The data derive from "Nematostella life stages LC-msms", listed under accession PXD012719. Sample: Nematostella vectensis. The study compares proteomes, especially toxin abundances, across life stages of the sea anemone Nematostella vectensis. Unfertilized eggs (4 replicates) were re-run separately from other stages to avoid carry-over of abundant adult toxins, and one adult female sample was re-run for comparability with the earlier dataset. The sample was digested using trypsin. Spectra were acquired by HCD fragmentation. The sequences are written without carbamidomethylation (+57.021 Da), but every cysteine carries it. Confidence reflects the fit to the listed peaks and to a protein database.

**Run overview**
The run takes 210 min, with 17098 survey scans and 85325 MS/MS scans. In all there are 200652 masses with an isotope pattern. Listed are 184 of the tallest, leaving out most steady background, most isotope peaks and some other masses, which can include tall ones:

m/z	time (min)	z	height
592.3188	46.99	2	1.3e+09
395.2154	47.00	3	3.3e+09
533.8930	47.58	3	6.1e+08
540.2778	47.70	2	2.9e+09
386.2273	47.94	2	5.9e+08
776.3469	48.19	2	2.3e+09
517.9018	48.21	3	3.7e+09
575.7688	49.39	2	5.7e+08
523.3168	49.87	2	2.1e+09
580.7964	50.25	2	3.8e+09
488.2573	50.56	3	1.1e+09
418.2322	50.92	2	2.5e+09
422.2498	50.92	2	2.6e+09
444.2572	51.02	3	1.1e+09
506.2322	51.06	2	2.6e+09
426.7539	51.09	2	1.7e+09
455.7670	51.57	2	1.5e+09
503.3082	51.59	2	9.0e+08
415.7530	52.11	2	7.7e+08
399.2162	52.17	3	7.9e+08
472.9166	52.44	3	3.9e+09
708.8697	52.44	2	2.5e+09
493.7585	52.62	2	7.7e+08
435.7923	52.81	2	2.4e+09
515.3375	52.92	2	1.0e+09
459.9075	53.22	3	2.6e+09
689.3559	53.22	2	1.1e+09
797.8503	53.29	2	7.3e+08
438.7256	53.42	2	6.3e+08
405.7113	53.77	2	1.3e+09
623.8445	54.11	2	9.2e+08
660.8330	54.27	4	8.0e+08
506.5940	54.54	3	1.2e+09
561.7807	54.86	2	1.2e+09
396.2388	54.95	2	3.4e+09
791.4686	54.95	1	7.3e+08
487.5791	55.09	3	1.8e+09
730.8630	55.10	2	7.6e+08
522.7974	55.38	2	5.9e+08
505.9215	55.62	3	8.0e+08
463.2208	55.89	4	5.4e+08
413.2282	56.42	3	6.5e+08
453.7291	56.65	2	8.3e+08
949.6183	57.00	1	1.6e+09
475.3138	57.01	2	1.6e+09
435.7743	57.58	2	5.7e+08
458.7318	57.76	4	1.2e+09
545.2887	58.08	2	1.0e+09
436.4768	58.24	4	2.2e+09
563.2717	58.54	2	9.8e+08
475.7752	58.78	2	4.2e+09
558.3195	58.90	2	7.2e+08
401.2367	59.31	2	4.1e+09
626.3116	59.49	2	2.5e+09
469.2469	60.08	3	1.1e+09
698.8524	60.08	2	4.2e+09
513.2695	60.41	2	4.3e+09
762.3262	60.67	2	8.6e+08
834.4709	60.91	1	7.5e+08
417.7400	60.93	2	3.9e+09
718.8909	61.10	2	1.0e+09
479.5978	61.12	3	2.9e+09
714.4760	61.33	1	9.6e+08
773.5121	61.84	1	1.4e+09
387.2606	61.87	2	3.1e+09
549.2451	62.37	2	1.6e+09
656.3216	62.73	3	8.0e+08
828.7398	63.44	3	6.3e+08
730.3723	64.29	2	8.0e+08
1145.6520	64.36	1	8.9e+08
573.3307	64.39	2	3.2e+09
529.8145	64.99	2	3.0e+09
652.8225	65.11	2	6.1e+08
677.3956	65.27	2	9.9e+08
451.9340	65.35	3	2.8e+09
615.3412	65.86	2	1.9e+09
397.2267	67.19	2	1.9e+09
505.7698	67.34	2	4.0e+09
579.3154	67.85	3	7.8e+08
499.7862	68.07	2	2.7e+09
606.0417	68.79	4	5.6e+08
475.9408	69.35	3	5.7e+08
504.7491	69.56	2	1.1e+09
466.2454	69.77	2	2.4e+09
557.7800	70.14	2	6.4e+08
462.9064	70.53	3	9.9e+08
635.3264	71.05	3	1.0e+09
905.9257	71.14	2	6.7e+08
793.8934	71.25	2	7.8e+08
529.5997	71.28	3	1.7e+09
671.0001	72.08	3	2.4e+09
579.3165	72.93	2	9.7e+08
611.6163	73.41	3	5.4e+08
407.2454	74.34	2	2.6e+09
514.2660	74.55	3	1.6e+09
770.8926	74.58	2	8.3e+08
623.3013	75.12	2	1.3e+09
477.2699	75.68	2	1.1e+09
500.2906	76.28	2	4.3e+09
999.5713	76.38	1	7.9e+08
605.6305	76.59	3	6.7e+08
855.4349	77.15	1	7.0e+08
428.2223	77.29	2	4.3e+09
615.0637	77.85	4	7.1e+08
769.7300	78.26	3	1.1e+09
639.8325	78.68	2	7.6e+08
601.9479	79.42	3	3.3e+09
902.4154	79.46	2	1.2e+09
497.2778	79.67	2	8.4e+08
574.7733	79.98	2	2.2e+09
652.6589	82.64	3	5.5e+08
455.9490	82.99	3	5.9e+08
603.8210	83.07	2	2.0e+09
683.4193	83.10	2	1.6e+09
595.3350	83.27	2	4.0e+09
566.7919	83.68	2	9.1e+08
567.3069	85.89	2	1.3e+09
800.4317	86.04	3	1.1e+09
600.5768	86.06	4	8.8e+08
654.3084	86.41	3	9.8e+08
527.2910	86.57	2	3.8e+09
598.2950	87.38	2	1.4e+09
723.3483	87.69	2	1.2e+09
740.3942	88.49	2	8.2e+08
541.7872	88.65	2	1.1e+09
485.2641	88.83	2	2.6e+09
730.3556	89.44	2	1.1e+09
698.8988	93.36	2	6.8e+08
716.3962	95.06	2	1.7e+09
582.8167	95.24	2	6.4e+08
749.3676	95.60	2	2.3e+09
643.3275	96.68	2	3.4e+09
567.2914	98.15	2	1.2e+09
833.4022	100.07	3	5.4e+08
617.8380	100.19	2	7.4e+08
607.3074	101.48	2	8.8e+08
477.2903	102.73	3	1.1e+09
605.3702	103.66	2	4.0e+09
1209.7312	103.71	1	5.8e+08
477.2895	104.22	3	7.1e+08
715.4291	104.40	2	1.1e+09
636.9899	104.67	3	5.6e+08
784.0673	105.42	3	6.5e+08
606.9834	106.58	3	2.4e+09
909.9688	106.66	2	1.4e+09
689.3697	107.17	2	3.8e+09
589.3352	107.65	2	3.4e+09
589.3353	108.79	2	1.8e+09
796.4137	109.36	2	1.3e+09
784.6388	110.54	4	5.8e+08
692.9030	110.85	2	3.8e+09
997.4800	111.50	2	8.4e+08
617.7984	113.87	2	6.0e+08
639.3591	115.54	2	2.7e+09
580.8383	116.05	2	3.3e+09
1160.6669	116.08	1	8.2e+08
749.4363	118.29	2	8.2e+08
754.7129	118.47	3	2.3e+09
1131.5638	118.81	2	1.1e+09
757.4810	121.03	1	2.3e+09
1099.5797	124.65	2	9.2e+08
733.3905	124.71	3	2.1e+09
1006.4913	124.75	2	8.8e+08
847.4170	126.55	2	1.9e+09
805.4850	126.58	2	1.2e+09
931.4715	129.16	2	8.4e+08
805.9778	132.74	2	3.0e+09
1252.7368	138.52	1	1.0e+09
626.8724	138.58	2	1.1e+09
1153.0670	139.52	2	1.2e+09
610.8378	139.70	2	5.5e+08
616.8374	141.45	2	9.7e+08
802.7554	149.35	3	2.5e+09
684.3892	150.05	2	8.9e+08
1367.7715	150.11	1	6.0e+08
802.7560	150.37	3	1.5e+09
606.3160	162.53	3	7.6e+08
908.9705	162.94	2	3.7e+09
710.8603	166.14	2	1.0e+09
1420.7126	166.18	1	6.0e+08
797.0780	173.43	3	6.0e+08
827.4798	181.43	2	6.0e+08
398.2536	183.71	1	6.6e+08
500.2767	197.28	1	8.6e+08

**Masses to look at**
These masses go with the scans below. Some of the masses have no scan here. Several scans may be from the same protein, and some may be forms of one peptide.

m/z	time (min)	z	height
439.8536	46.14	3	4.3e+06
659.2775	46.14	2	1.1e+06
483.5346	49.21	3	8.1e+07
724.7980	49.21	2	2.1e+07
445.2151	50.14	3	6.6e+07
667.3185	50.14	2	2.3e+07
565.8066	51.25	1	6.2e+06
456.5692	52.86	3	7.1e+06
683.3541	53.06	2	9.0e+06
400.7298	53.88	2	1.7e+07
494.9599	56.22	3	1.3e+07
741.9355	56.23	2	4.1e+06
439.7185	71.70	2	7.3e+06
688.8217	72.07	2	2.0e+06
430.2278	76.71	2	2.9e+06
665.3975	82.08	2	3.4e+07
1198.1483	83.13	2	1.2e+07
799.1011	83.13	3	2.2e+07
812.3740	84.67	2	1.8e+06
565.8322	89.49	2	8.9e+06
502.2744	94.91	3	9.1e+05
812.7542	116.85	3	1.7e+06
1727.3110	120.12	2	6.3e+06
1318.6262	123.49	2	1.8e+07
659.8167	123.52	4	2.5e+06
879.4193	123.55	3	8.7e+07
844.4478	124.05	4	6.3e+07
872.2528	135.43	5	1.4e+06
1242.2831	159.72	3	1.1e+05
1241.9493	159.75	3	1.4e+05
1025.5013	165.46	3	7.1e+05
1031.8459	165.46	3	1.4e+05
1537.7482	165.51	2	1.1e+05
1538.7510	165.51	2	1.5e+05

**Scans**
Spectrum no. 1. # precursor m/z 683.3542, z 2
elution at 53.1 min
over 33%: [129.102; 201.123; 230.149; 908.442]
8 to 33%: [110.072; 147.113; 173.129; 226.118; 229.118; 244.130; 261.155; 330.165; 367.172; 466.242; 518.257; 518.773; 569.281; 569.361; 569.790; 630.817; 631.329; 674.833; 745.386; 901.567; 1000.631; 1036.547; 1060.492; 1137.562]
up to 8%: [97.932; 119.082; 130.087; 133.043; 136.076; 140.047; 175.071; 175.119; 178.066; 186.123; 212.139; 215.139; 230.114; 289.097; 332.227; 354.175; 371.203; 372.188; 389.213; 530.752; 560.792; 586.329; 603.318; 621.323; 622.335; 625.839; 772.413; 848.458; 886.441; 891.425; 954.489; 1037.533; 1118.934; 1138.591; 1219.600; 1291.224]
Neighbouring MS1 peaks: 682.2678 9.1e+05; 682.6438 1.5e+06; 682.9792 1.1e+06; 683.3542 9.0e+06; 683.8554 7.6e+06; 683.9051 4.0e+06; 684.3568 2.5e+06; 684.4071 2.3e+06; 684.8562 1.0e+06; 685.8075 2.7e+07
Interpreted peaks: 129.102 y1-H2O, 130.087 y1-NH3, 136.076 imm(Y), 147.113 y1, 201.123 a2, 212.139 internal TK-H2O, 215.139 internal IT, 229.118 b2, 230.149 internal TK, 244.130 y2-NH3, 261.155 y2, 330.165 b3, 371.203 y3-H2O, 372.188 y3-NH3, 389.213 y3, 518.257 y4, 518.773 y8++, 603.318 b5-H2O, 621.323 b5, 625.839 y10++, 674.833 precursor-NH3++, 745.386 y6, 848.458 b7, 891.425 y7-NH3, 908.442 y7, 1036.547 y8, 1219.600 b10
Best match: DITKYNLEQNK
Confidence: almost certain, 99%
Source protein: Thioredoxin domain-containing protein (NEMVEDRAFT_v1g234225, A7RMT9)

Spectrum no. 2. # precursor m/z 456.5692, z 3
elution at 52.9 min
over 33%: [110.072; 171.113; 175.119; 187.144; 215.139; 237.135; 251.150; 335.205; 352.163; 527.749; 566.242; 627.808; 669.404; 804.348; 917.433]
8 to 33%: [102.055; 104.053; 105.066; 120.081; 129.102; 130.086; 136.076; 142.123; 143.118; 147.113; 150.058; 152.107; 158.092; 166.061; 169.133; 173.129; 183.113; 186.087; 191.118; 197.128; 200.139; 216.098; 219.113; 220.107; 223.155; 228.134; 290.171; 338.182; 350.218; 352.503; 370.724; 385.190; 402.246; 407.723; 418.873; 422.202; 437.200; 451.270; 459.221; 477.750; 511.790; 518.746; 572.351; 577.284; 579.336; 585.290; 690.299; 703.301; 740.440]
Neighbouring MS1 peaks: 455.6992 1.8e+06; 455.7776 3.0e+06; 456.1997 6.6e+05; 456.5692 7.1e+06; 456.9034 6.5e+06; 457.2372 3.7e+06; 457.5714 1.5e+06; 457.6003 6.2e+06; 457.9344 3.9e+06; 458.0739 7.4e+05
Interpreted peaks: 102.055 imm(E), 104.053 imm(M), 110.072 imm(H), 158.092 y1-NH3, 175.119 y1, 187.144 a2, 197.128 b2-H2O, 215.139 b2, 223.155 internal HL-CO, 237.135 internal VH, 251.150 internal HL, 338.182 internal TVH, 350.218 internal VHL, 385.190 y9+++, 418.873 y10+++, 437.200 y3, 451.270 b4, 459.221 y7++, 518.746 y8-H2O++, 527.749 y8++, 566.242 y4, 577.284 y9++, 627.808 y10++, 703.301 y5, 804.348 y6, 917.433 y7
Best match: LTVHLTHEMMR
Confidence: almost certain, 99%
Source protein: Uncharacterized protein (NEMVEDRAFT_v1g188937, A7SEN0)

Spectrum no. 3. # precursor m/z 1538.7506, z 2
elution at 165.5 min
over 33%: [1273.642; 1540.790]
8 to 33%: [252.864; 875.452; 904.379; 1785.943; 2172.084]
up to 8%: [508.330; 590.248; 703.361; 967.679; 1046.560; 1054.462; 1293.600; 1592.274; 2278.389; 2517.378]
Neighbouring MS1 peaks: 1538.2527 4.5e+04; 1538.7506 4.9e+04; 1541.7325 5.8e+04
Interpreted peaks: 590.248 b5, 703.361 y6, 875.452 y8, 904.379 b7, 1273.642 y12, 1540.790 y15
Best match: MEDTLWQGLTDMLPGLPMGITAENLAEK at M+2
Confidence: about even, 60%
Source protein: Uncharacterized protein (NEMVEDRAFT_v1g188937, A7SEN0), if the peptide is right

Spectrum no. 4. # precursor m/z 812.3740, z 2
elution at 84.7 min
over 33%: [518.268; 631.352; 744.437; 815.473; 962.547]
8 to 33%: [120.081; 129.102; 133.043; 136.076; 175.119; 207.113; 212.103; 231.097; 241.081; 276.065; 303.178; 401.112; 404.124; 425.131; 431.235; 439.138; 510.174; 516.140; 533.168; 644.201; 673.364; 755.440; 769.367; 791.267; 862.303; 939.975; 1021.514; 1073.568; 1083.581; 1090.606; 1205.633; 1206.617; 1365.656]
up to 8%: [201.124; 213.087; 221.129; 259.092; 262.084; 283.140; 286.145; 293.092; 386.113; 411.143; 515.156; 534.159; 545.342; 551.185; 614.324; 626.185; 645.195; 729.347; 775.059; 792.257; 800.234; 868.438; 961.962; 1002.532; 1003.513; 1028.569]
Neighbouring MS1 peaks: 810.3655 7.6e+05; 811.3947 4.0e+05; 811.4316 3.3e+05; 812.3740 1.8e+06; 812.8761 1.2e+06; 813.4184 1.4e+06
Interpreted peaks: 120.081 imm(F), 133.043 imm(C(cam)), 175.119 y1, 201.124 internal LS, 231.097 a2, 241.081 b2-H2O, 259.092 b2, 276.065 internal CD, 303.178 y2, 401.112 b3-H2O, 404.124 internal CDQ, 431.235 y3, 516.140 b4-H2O, 518.268 y4, 533.168 internal ECDQ, 614.324 y5-NH3, 631.352 y5, 644.201 b5-H2O, 744.437 y6, 791.267 b6-H2O, 792.257 b6-NH3, 815.473 y7, 862.303 b7-H2O, 962.547 y8, 1073.568 y9-NH3, 1090.606 y9, 1205.633 y10, 1365.656 y11
Best match: EECDQFALLSQQR
Confidence: almost certain, 99%
Source protein: Uncharacterized protein (NEMVEDRAFT_v1g188937, A7SEN0)

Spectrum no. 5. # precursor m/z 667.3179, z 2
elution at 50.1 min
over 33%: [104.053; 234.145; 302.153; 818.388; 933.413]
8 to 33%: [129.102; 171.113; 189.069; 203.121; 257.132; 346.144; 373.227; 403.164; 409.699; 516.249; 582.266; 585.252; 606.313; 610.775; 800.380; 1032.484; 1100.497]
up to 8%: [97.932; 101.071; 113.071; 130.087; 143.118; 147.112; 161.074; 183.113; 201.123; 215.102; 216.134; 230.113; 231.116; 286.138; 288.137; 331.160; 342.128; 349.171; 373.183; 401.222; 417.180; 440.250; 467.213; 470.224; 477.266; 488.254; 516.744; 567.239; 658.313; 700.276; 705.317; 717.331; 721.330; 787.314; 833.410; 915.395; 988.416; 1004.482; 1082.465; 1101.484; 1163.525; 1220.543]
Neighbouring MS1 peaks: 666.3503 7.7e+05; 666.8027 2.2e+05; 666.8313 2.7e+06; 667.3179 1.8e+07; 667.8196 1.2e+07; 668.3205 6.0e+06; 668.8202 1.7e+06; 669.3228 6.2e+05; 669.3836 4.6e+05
Interpreted peaks: 104.053 imm(M), 129.102 y1-H2O, 130.087 y1-NH3, 143.118 a2, 147.112 y1, 161.074 internal GM-CO, 171.113 b2, 189.069 internal GM, 203.121 internal MV-CO, 215.102 internal VD, 216.134 y2-H2O, 231.116 internal MV, 234.145 y2, 288.137 internal GMV, 302.153 b3, 331.160 y3-H2O, 342.128 internal PDE, 346.144 internal MVD, 349.171 y3, 373.227 a4, 401.222 b4, 403.164 internal GMVD, 409.699 y7++, 467.213 y8++, 470.224 internal PDEK, 477.266 y4, 488.254 a5, 516.249 b5, 516.744 y9++, 582.266 y10++, 585.252 internal PDEKD, 606.313 y5, 610.775 y11++, 658.313 precursor-H2O++, 721.330 y6, 800.380 y7-H2O, 818.388 y7, 915.395 y8-H2O, 933.413 y8, 1032.484 y9, 1100.497 b10, 1163.525 y10, 1220.543 y11
Best match: LGMVDPDEKDSK
Confidence: almost certain, 99%
Source protein: Thioredoxin domain-containing protein (NEMVEDRAFT_v1g234225, A7RMT9)

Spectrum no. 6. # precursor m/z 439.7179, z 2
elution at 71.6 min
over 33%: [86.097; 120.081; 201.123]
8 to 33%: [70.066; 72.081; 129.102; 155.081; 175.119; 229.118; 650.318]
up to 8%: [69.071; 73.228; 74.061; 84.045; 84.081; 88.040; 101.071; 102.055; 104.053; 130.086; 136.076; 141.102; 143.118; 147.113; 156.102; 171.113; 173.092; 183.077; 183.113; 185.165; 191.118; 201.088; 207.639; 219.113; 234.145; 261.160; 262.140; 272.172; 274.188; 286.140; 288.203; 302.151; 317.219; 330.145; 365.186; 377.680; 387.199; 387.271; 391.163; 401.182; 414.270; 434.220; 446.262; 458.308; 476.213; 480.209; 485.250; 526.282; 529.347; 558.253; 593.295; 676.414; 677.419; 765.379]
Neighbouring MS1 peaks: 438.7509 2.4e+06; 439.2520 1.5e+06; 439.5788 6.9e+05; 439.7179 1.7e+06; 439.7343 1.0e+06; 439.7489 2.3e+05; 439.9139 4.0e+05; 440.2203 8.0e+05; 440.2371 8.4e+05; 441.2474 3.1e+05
Interpreted peaks: 84.081 imm(K-NH3), 86.097 imm(L/I), 88.040 a1, 104.053 imm(M), 129.102 y1-H2O, 130.086 y1-NH3, 143.118 internal LG-CO, 147.113 y1, 171.113 internal LG, 201.123 a2, 229.118 b2, 234.145 y2, 286.140 b3, 365.186 y3, 480.209 y4, 593.295 y5, 650.318 y6
Best match: DLGLDMSK
Confidence: almost certain, 99%
Source protein: Uncharacterized protein (NEMVEDRAFT_v1g188937, A7SEN0)

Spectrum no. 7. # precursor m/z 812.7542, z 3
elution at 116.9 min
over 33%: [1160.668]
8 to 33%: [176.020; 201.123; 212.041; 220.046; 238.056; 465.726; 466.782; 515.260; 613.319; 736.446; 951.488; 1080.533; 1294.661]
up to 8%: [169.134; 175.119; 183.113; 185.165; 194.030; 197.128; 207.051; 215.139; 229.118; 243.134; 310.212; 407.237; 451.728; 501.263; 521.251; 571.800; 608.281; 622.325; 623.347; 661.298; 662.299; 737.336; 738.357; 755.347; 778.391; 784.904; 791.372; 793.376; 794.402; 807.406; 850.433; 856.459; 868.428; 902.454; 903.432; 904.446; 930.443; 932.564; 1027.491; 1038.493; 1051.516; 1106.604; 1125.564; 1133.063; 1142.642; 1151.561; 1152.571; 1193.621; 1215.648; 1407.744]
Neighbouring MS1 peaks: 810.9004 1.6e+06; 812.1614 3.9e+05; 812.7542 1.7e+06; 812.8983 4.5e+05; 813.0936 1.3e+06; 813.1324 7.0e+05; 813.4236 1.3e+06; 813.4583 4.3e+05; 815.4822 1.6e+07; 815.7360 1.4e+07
Interpreted peaks: 175.119 y1, 407.237 b3, 465.726 b8++, 515.260 b9++, 571.800 b10++, 613.319 b11-H2O++, 622.325 b11++, 784.904 b14-H2O++, 793.376 b7, 850.433 y7, 902.454 a8, 930.443 b8, 951.488 y8, 1080.533 y9, 1193.621 y10, 1294.661 y11, 1407.744 y12
Best match: (+43.01)-ILHEAEGHVITLETLNGEVYR
Confidence: more likely than not, 80%
Source protein: Small nuclear ribonucleoprotein Sm D3 (NEMVEDRAFT_v1g86522, A7RM92), if the peptide is right

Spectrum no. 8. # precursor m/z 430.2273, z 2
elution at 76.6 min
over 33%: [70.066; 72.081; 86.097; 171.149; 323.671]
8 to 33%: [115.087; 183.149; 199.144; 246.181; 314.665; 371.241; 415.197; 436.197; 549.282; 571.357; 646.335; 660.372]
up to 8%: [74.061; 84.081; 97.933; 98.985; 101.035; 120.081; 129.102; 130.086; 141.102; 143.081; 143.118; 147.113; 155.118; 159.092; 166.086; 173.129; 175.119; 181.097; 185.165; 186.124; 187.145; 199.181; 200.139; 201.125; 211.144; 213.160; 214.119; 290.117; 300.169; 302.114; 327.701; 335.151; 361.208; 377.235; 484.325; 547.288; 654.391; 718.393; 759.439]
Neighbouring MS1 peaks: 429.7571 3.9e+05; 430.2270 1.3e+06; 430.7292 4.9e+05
Interpreted peaks: 70.066 imm(P), 74.061 imm(T), 86.097 imm(L/I), 101.035 b1, 175.119 y1, 183.149 internal LP-CO, 186.124 a2, 211.144 internal LP, 214.119 b2, 314.665 y5-H2O++, 323.671 y5++, 335.151 y2, 436.197 y3, 549.282 y4, 646.335 y5
Best match: (+43.01)-GLPLTCR
Confidence: more likely than not, 80%
Source protein: Thioredoxin domain-containing protein (NEMVEDRAFT_v1g234225, A7RMT9), if the peptide is right

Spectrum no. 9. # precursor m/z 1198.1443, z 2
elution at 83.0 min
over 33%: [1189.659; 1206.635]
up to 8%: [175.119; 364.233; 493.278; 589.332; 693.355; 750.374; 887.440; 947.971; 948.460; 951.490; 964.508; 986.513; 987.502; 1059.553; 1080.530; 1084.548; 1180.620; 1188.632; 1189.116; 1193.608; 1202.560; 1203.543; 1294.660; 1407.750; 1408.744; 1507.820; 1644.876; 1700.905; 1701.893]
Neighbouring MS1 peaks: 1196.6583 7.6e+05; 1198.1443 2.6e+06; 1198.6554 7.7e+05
Interpreted peaks: 175.119 y1, 364.233 b3, 493.278 b4, 693.355 b6, 750.374 b7, 887.440 b8, 951.490 y8, 986.513 b9, 1080.530 y9, 1188.632 precursor-NH3++, 1193.608 y10, 1294.660 y11, 1407.750 y12, 1408.744 y12 iso1, 1700.905 y15
Best match: ILHEAEGHVITLETLNGEVYR at M+2
Confidence: highly likely, 90%
Source protein: Small nuclear ribonucleoprotein Sm D3 (NEMVEDRAFT_v1g86522, A7RM92)

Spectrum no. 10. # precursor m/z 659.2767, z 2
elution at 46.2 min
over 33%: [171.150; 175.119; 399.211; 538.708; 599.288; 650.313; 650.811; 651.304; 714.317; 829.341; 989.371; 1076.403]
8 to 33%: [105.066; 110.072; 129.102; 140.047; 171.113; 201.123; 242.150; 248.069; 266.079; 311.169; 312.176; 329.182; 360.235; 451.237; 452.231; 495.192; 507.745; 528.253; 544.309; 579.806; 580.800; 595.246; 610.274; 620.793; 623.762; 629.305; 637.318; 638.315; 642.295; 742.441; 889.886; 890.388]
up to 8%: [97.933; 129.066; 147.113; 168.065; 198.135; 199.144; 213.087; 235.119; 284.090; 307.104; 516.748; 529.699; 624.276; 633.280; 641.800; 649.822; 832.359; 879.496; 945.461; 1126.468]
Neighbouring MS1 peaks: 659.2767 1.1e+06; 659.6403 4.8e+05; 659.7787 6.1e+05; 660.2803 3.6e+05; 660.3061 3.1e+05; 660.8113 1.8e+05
Interpreted peaks: 110.072 imm(H), 129.066 b2, 171.113 internal GL, 175.119 y1, 201.123 internal LS, 242.150 b3, 248.069 internal SC, 311.169 b4-H2O, 312.176 y2, 329.182 b4, 399.211 y3, 495.192 y8++, 528.253 y4, 529.699 y9-H2O++, 538.708 y9++, 595.246 y10++, 599.288 y5, 623.762 y11++, 714.317 y6, 829.341 y7, 989.371 y8, 1076.403 y9
Best match: AGLSCDDAESHR
Confidence: almost certain, 99%
Source protein: Thioredoxin domain-containing protein (NEMVEDRAFT_v1g234225, A7RMT9)

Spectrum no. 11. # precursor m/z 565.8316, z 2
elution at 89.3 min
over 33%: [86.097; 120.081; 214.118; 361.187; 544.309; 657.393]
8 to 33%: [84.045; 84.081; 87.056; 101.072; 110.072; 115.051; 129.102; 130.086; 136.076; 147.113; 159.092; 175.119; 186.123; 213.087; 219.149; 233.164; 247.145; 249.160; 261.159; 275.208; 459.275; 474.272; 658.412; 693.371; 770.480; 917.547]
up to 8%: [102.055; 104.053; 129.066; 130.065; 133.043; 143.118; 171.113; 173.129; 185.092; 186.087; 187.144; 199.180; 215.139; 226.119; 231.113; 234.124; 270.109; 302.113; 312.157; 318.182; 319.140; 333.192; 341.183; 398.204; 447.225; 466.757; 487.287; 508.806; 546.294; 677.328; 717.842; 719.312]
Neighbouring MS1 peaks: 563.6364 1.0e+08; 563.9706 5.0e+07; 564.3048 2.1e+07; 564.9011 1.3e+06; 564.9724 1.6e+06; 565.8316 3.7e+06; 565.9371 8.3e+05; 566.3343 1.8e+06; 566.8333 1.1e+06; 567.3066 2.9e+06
Interpreted peaks: 84.081 imm(K-NH3), 86.097 imm(L/I), 87.056 a1, 115.051 b1, 120.081 imm(F), 129.102 y1-H2O, 130.086 y1-NH3, 143.118 internal IG-CO, 147.113 y1, 171.113 internal IG, 185.092 internal PD-CO, 186.123 a2, 213.087 internal PD, 214.118 b2, 219.149 internal VF-CO, 233.164 internal FI-CO, 247.145 internal VF, 261.159 internal FI, 270.109 internal GPD, 275.208 y2, 333.192 a3, 341.183 internal PDK, 361.187 b3, 398.204 internal GPDK, 459.275 y8++, 474.272 b4, 487.287 y4, 508.806 y9++, 544.309 y5, 657.393 y6, 770.480 y7, 917.547 y8
Best match: (+43.01)-AVFIIGPDKK
Confidence: highly likely, 90%
Source protein: Thioredoxin domain-containing protein (NEMVEDRAFT_v1g234225, A7RMT9)

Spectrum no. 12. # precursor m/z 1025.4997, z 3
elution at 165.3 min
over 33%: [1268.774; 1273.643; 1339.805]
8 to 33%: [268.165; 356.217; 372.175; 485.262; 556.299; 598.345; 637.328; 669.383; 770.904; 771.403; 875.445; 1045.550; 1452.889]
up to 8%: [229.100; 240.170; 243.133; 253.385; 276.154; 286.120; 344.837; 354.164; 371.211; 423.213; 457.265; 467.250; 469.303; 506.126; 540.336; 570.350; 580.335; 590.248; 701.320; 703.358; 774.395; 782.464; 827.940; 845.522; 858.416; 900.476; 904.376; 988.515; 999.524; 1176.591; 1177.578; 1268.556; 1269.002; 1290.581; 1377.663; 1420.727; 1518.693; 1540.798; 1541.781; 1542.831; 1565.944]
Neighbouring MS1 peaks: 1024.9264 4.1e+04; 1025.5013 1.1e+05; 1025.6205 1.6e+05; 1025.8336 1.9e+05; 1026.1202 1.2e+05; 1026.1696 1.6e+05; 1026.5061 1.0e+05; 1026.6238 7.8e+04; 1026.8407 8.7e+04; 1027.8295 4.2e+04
Interpreted peaks: 268.165 internal LPG, 276.154 y2, 286.120 internal PMG, 590.248 b5, 637.328 y12++, 703.358 y6, 770.904 y15++, 771.403 y15++ iso1, 774.395 y7, 858.416 y8-NH3, 875.445 y8, 904.376 b7, 988.515 y9, 1045.550 y10, 1176.591 y11, 1273.643 y12, 1540.798 y15
Best match: MEDTLWQGLTDMLPGLPMGITAENLAEK
Confidence: highly likely, 90%
Source protein: Uncharacterized protein (NEMVEDRAFT_v1g188937, A7SEN0)

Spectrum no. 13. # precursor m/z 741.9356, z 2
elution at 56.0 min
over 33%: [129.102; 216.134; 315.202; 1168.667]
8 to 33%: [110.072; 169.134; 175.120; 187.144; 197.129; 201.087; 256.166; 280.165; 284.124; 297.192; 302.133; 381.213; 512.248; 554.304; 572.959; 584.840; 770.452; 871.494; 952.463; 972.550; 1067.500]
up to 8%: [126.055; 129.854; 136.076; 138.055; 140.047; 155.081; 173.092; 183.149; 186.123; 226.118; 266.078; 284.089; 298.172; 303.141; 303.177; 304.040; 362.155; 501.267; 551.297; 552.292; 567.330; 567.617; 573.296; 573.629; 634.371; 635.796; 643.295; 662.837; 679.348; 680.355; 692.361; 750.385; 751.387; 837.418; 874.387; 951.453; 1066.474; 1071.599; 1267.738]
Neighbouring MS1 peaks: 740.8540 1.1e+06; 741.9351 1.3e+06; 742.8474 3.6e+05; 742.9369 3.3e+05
Interpreted peaks: 169.134 internal VP-CO, 175.120 y1, 197.129 internal VP, 216.134 b2, 297.192 b3-H2O, 298.172 b3-NH3, 315.202 b3, 584.840 y11++, 634.371 y12++, 770.452 y7, 871.494 y8, 972.550 y9, 1168.667 y11, 1267.738 y12
Best match: SKVPVTTPALTVNR
Confidence: almost certain, 99%
Source protein: Uncharacterized protein (NEMVEDRAFT_v1g188937, A7SEN0)

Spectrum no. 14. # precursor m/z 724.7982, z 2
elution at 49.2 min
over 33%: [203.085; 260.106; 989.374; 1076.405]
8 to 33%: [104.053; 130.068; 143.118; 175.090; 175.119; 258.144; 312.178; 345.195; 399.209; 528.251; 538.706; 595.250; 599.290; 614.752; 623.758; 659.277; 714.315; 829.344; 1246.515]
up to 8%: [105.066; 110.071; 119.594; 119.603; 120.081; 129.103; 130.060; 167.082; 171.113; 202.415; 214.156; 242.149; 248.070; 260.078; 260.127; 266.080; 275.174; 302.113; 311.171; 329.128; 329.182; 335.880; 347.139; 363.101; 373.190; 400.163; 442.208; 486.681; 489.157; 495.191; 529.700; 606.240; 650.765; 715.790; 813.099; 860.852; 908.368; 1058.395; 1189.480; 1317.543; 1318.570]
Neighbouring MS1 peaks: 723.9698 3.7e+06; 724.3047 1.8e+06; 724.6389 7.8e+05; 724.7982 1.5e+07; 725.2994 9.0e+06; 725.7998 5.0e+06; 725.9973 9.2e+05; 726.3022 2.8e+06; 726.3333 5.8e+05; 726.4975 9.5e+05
Relative to scan 10, the neutral mass is about 131.04 Da heavier. The peaks in common include that scan's y6, y7, y8, y8++, y9, y9++, y10++ and y11++. Shifted by that mass: that scan's b2 to 260.106 (b3 here), b3 to 373.190 (b4 here).
Interpreted peaks: 104.053 imm(M), 110.071 imm(H), 143.118 internal GL-CO, 171.113 internal GL, 175.090 a2, 175.119 y1, 203.085 b2, 242.149 internal AGL, 248.070 internal SC, 258.144 internal GLS, 260.106 b3, 312.178 y2, 329.182 internal AGLS, 345.195 a4, 373.190 b4, 399.209 y3, 442.208 b5-H2O, 486.681 y8-NH3++, 495.191 y8++, 528.251 y4, 529.700 y9-H2O++, 538.706 y9++, 595.250 y10++, 599.290 y5, 614.752 y11-H2O++, 623.758 y11++, 650.765 y12-NH3++, 659.277 y12++, 714.315 y6, 715.790 precursor-H2O++, 829.344 y7, 989.374 y8, 1058.395 y9-H2O, 1076.405 y9, 1189.480 y10, 1246.515 y11, 1317.543 y12
Best match: MAGLSCDDAESHR
Confidence: almost certain, 99%
Source protein: Thioredoxin domain-containing protein (NEMVEDRAFT_v1g234225, A7RMT9)

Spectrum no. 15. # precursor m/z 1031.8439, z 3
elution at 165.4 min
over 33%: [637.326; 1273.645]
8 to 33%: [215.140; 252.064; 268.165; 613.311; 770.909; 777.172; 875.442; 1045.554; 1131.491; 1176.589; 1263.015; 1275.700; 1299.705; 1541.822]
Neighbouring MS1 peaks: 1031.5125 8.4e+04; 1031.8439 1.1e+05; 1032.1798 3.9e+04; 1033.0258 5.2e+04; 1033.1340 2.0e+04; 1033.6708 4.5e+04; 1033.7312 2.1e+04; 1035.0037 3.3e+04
Interpreted peaks: 215.140 internal TL, 268.165 internal LPG, 637.326 y12++, 770.909 y15++, 875.442 y8, 1045.554 y10, 1176.589 y11, 1273.645 y12
Best match: MEDTLWQGLTDM(+15.99)LPGLPMGITAENLAEK at M+3
Confidence: less likely, 35%
Could also be: M(+15.99)EDTLWQGLTDMLPGLPMGITAENLAEK at M+3 (less likely, 20%)
The doubt is over which residue is modified.
Source protein: Uncharacterized protein (NEMVEDRAFT_v1g188937, A7SEN0), if the peptide is right

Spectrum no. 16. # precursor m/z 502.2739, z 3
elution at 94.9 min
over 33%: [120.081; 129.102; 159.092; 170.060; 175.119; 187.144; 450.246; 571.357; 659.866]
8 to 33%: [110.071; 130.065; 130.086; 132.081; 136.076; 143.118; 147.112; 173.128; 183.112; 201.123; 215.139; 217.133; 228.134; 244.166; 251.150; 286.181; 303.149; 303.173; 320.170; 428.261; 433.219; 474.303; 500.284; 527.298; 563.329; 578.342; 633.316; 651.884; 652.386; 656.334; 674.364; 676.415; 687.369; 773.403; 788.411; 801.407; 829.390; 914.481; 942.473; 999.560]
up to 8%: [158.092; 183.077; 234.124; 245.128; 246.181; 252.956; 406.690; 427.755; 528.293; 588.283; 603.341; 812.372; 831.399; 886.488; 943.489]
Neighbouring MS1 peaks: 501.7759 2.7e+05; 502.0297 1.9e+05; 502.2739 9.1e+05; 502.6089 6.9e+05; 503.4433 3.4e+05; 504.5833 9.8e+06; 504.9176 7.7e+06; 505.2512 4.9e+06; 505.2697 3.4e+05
Interpreted peaks: 120.081 imm(F), 136.076 imm(Y), 158.092 y1-NH3, 159.092 imm(W), 175.119 y1, 303.173 y3, 406.690 b6-NH3++, 433.219 y4-NH3, 450.246 y4, 500.284 y9++, 528.293 b8++, 563.329 y5, 578.342 y10++, 659.866 y11++, 676.415 y6, 801.407 a6, 812.372 b6-NH3, 829.390 b6, 914.481 a7, 942.473 b7, 999.560 y9
Best match: WYRPPELLFGAR
Confidence: almost certain, 99%
Source protein: Cyclin-dependent kinase 7 (NEMVEDRAFT_v1g130552, A7ST16)

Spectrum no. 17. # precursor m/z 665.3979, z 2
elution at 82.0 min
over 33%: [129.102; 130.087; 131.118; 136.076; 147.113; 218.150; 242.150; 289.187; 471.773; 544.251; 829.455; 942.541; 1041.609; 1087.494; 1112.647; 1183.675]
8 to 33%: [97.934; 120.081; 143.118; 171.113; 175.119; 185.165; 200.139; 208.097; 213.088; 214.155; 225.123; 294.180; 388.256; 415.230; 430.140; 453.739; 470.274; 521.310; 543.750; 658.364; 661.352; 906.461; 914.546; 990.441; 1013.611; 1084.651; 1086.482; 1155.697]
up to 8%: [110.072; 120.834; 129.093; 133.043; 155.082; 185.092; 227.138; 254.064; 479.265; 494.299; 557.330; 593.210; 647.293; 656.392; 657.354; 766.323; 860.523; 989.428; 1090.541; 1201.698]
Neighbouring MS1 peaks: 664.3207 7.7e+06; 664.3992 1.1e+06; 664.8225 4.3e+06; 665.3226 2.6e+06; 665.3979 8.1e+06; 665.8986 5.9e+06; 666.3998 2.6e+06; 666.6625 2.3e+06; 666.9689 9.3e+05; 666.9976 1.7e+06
Interpreted peaks: 129.102 y1-H2O, 130.087 y1-NH3, 136.076 imm(Y), 143.118 internal VA-CO, 147.113 y1, 171.113 internal VA, 200.139 y2-H2O, 218.150 y2, 227.138 b2, 242.150 internal VAA, 289.187 y3, 388.256 y4, 415.230 b7++, 470.274 b4, 471.773 b8++, 521.310 b9++, 656.392 precursor-H2O++, 829.455 b7, 860.523 y8, 914.546 a8, 942.541 b8, 1013.611 a9, 1041.609 b9, 1084.651 a10, 1112.647 b10, 1183.675 b11
Best match: (+42.01)-ALSRPVYIVAAK
Confidence: almost certain, 99%
Source protein: Uncharacterized protein (NEMVEDRAFT_v1g188937, A7SEN0)

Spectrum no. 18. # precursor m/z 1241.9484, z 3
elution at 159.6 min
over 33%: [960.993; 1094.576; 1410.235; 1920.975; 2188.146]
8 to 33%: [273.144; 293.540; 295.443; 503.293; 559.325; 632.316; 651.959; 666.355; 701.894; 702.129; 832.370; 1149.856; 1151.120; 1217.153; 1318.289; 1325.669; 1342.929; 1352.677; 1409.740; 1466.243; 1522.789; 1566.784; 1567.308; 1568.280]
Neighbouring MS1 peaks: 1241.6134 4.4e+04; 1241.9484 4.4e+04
Interpreted peaks: 503.293 y4, 666.355 y5, 960.993 y17++, 1094.576 y20++, 1151.120 y21++, 1409.740 y26++, 1410.235 y26++ iso1, 1522.789 y13, 1566.784 y28++, 1920.975 y17, 2188.146 y20
Best match: MEDTLWQGLTDMLPGLPMGITAENLAEKYNITR at M+2
Confidence: highly likely, 90%
Source protein: Uncharacterized protein (NEMVEDRAFT_v1g188937, A7SEN0)

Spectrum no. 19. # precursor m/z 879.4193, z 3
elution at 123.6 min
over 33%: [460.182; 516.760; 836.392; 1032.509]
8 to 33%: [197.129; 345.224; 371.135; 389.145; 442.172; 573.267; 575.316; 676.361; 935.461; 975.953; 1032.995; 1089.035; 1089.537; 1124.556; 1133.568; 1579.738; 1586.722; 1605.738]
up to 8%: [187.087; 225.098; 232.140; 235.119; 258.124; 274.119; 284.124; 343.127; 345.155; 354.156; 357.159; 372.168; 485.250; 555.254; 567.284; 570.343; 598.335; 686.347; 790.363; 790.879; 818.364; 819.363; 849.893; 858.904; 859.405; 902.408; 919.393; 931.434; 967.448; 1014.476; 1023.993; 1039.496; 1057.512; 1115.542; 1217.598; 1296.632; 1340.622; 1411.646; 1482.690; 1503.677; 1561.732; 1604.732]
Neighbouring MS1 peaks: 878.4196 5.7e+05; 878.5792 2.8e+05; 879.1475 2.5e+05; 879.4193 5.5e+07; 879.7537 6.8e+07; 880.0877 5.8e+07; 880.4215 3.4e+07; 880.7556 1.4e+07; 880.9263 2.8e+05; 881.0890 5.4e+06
Interpreted peaks: 197.129 internal PV, 225.098 internal SH, 232.140 y2, 235.119 internal HP, 258.124 internal WA, 274.119 internal SW, 284.124 internal PAD, 345.155 internal SWA, 345.224 y3, 354.156 internal FSH-H2O, 357.159 internal PVC, 371.135 b3-H2O, 372.168 internal FSH, 389.145 b3, 442.172 b4-H2O, 460.182 b4, 485.250 internal LFSH, 516.760 y9++, 555.254 b5-H2O, 567.284 y10++, 573.267 b5, 575.316 y5, 676.361 y6, 686.347 b6, 819.363 y7-NH3, 836.392 y7, 849.893 y15-H2O++, 858.904 y15++, 859.405 y15++ iso1, 935.461 y8, 967.448 y17-NH3++, 975.953 y17++, 1032.509 y9, 1039.496 b9-H2O, 1057.512 b9, 1089.035 y19++, 1089.537 y19++ iso1, 1115.542 y10-H2O, 1124.556 y20++, 1133.568 y10, 1217.598 y21++, 1296.632 y11, 1340.622 b12, 1411.646 y12, 1482.690 y13, 1503.677 b13, 1561.732 y14-H2O, 1579.738 y14, 1586.722 b14-H2O, 1604.732 b14, 1605.738 b14 iso1
Best match: DSWAILFSHPADYTPVCTTELGR
Confidence: almost certain, 99%
Source protein: Thioredoxin domain-containing protein (NEMVEDRAFT_v1g234225, A7RMT9)

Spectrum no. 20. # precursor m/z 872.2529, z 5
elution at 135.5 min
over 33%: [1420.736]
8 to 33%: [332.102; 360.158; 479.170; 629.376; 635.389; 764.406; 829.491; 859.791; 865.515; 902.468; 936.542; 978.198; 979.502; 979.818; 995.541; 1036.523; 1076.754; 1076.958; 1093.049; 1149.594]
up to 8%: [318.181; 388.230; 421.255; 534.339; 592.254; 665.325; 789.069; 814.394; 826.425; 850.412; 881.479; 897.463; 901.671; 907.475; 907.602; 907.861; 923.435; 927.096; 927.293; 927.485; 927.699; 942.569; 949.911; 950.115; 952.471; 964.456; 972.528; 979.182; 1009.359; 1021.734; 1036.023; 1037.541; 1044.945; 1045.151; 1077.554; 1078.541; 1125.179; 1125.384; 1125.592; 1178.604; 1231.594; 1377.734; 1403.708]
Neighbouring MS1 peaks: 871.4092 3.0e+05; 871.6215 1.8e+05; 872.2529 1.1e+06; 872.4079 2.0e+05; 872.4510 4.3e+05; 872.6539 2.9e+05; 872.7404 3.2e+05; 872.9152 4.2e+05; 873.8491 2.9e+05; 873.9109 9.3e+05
Interpreted peaks: none
Best match: none found

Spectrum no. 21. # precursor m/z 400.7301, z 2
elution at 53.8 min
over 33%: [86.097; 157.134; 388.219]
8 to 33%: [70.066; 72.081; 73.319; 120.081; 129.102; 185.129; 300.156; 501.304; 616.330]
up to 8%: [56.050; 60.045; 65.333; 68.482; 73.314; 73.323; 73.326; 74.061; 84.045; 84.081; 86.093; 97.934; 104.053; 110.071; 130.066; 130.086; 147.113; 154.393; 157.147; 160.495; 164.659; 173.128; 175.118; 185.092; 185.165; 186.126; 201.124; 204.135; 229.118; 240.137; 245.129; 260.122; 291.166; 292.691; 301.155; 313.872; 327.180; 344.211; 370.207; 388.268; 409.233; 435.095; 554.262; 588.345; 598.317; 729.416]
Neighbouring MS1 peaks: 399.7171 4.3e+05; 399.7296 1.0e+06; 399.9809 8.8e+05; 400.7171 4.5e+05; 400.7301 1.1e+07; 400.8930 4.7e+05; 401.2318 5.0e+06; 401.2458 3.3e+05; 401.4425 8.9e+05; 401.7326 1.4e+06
Interpreted peaks: 60.045 imm(S), 70.066 imm(P), 84.081 imm(K-NH3), 86.097 imm(L/I), 129.102 y1-H2O, 130.086 y1-NH3, 147.113 y1, 157.134 a2, 185.092 internal PS, 185.129 b2, 186.126 y2-H2O, 201.124 internal LD-CO, 204.135 y2, 229.118 internal LD, 291.166 y3, 300.156 b3, 370.207 y4-H2O, 388.219 y4, 501.304 y5, 598.317 y6-H2O, 616.330 y6, 729.416 y7
Best match: ALDLPSGK
Confidence: almost certain, 99%
Source protein: Thioredoxin domain-containing protein (NEMVEDRAFT_v1g234225, A7RMT9)

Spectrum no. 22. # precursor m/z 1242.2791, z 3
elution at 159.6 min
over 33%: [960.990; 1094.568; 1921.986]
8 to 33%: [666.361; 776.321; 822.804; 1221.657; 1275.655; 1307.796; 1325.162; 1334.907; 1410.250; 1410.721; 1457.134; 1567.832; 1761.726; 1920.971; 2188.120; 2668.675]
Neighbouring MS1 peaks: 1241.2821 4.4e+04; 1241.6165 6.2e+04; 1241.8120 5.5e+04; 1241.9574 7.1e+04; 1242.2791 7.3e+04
Interpreted peaks: 666.361 y5, 776.321 b6, 960.990 y17++, 1094.568 y20++, 1221.657 y10, 1920.971 y17, 1921.986 y17 iso1, 2188.120 y20
Best match: MEDTLWQGLTDMLPGLPMGITAENLAEKYNITR at M+3
Confidence: about even, 45%
Could also be: MEDTLWQ(+0.98)GLTDMLPGLPMGITAENLAEKYNITR at M+2 (less likely, 15%)
The extra dalton could be deamidation or an isotope peak.
Source protein: Uncharacterized protein (NEMVEDRAFT_v1g188937, A7SEN0), if the peptide is right

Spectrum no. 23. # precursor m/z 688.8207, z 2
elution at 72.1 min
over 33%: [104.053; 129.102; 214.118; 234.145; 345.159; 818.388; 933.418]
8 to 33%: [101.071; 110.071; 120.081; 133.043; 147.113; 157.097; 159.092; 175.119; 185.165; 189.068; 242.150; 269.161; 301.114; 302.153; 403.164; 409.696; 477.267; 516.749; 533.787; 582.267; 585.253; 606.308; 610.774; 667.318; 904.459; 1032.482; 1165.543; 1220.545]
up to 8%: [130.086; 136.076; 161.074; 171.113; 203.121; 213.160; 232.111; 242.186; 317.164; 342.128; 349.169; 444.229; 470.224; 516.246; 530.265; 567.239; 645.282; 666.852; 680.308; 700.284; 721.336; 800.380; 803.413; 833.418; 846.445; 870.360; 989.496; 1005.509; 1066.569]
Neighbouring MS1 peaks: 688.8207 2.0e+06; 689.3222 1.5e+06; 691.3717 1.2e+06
Relative to scan 5, this peptide measures about 43.01 Da heavier. Shared peaks include that scan's y7, y7++, y8, y9, y9++, y10++, y11 and y11++. Moved by the same mass: that scan's b2 to 214.118, b3 to 345.159, b4 to 444.229.
Interpreted peaks: 104.053 imm(M), 129.102 a1, 130.086 y1-NH3, 147.113 y1, 157.097 b1, 161.074 internal GM-CO, 189.068 internal GM, 214.118 b2, 234.145 y2, 317.164 a3, 342.128 internal PDE, 345.159 b3, 349.169 y3, 403.164 internal GMVD, 409.696 y7++, 444.229 b4, 470.224 internal PDEK, 477.267 y4, 516.749 y9++, 582.267 y10++, 585.253 internal PDEKD, 606.308 y5, 610.774 y11++, 680.308 precursor-NH3++, 721.336 y6, 800.380 y7-H2O, 818.388 y7, 933.418 y8, 1032.482 y9, 1220.545 y11
Best match: (+43.01)-LGMVDPDEKDSK
Confidence: highly likely, 90%
Source protein: Thioredoxin domain-containing protein (NEMVEDRAFT_v1g234225, A7RMT9)

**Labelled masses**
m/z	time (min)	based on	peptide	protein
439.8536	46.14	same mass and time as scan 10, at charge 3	AGLSCDDAESHR	Thioredoxin domain-containing protein (A7RMT9)
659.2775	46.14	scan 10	AGLSCDDAESHR	Thioredoxin domain-containing protein (A7RMT9)
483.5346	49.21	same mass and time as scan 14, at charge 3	MAGLSCDDAESHR	Thioredoxin domain-containing protein (A7RMT9)
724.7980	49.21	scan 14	MAGLSCDDAESHR	Thioredoxin domain-containing protein (A7RMT9)
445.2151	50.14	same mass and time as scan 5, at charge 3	LGMVDPDEKDSK	Thioredoxin domain-containing protein (A7RMT9)
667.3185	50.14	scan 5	LGMVDPDEKDSK	Thioredoxin domain-containing protein (A7RMT9)
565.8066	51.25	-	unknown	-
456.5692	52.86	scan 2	LTVHLTHEMMR	Uncharacterized protein (A7SEN0)
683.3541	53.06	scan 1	DITKYNLEQNK	Thioredoxin domain-containing protein (A7RMT9)
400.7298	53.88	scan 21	ALDLPSGK	Thioredoxin domain-containing protein (A7RMT9)
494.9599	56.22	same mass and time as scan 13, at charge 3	SKVPVTTPALTVNR	Uncharacterized protein (A7SEN0)
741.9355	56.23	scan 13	SKVPVTTPALTVNR	Uncharacterized protein (A7SEN0)
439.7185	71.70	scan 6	DLGLDMSK	Uncharacterized protein (A7SEN0)
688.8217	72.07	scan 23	(+43.01)-LGMVDPDEKDSK	Thioredoxin domain-containing protein (A7RMT9)
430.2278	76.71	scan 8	(+43.01)-GLPLTCR (uncertain)	Thioredoxin domain-containing protein (A7RMT9), if the peptide is right
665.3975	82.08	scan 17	(+42.01)-ALSRPVYIVAAK	Uncharacterized protein (A7SEN0)
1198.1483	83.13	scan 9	ILHEAEGHVITLETLNGEVYR at M+2	Small nuclear ribonucleoprotein Sm D3 (A7RM92)
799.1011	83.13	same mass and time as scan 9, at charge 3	ILHEAEGHVITLETLNGEVYR at M+2	Small nuclear ribonucleoprotein Sm D3 (A7RM92)
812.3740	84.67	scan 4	EECDQFALLSQQR	Uncharacterized protein (A7SEN0)
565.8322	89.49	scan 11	(+43.01)-AVFIIGPDKK	Thioredoxin domain-containing protein (A7RMT9)
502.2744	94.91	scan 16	WYRPPELLFGAR	Cyclin-dependent kinase 7 (A7ST16)
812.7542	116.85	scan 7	(+43.01)-ILHEAEGHVITLETLNGEVYR (uncertain)	Small nuclear ribonucleoprotein Sm D3 (A7RM92), if the peptide is right
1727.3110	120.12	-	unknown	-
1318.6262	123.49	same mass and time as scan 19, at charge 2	DSWAILFSHPADYTPVCTTELGR	Thioredoxin domain-containing protein (A7RMT9)
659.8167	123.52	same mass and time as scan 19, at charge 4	DSWAILFSHPADYTPVCTTELGR	Thioredoxin domain-containing protein (A7RMT9)
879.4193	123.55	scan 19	DSWAILFSHPADYTPVCTTELGR	Thioredoxin domain-containing protein (A7RMT9)
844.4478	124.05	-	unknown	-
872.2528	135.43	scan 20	unknown	-
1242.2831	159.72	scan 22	MEDTLWQGLTDMLPGLPMGITAENLAEKYNITR at M+3 (only a guess)	Uncharacterized protein (A7SEN0), if the peptide is right
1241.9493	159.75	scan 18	MEDTLWQGLTDMLPGLPMGITAENLAEKYNITR at M+2	Uncharacterized protein (A7SEN0)
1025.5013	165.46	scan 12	MEDTLWQGLTDMLPGLPMGITAENLAEK	Uncharacterized protein (A7SEN0)
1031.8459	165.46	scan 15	MEDTLWQGLTDM(+15.99)LPGLPMGITAENLAEK at M+3 (only a guess)	Uncharacterized protein (A7SEN0), if the peptide is right
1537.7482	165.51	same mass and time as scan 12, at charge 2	MEDTLWQGLTDMLPGLPMGITAENLAEK	Uncharacterized protein (A7SEN0)
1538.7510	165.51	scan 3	MEDTLWQGLTDMLPGLPMGITAENLAEK at M+2 (uncertain)	Uncharacterized protein (A7SEN0), if the peptide is right

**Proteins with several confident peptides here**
- Scans 1, 5, 10, 11, 14, 19, 21 and 23: 7 peptides of Thioredoxin domain-containing protein (NEMVEDRAFT_v1g234225, A7RMT9). These scans cover residues 28-50, 65-77, 82-92, 113-124, 132-141 and 207-214 of its 224 residues. Scan 8 may belong here too.
- Scans 2, 4, 6, 12, 13, 17 and 18: 7 peptides of Uncharacterized protein (NEMVEDRAFT_v1g188937, A7SEN0). These scans cover residues 2-13, 77-90, 144-189, 333-340 and 361-371 of its 397 residues. Scans 3, 15 and 22 may belong here too.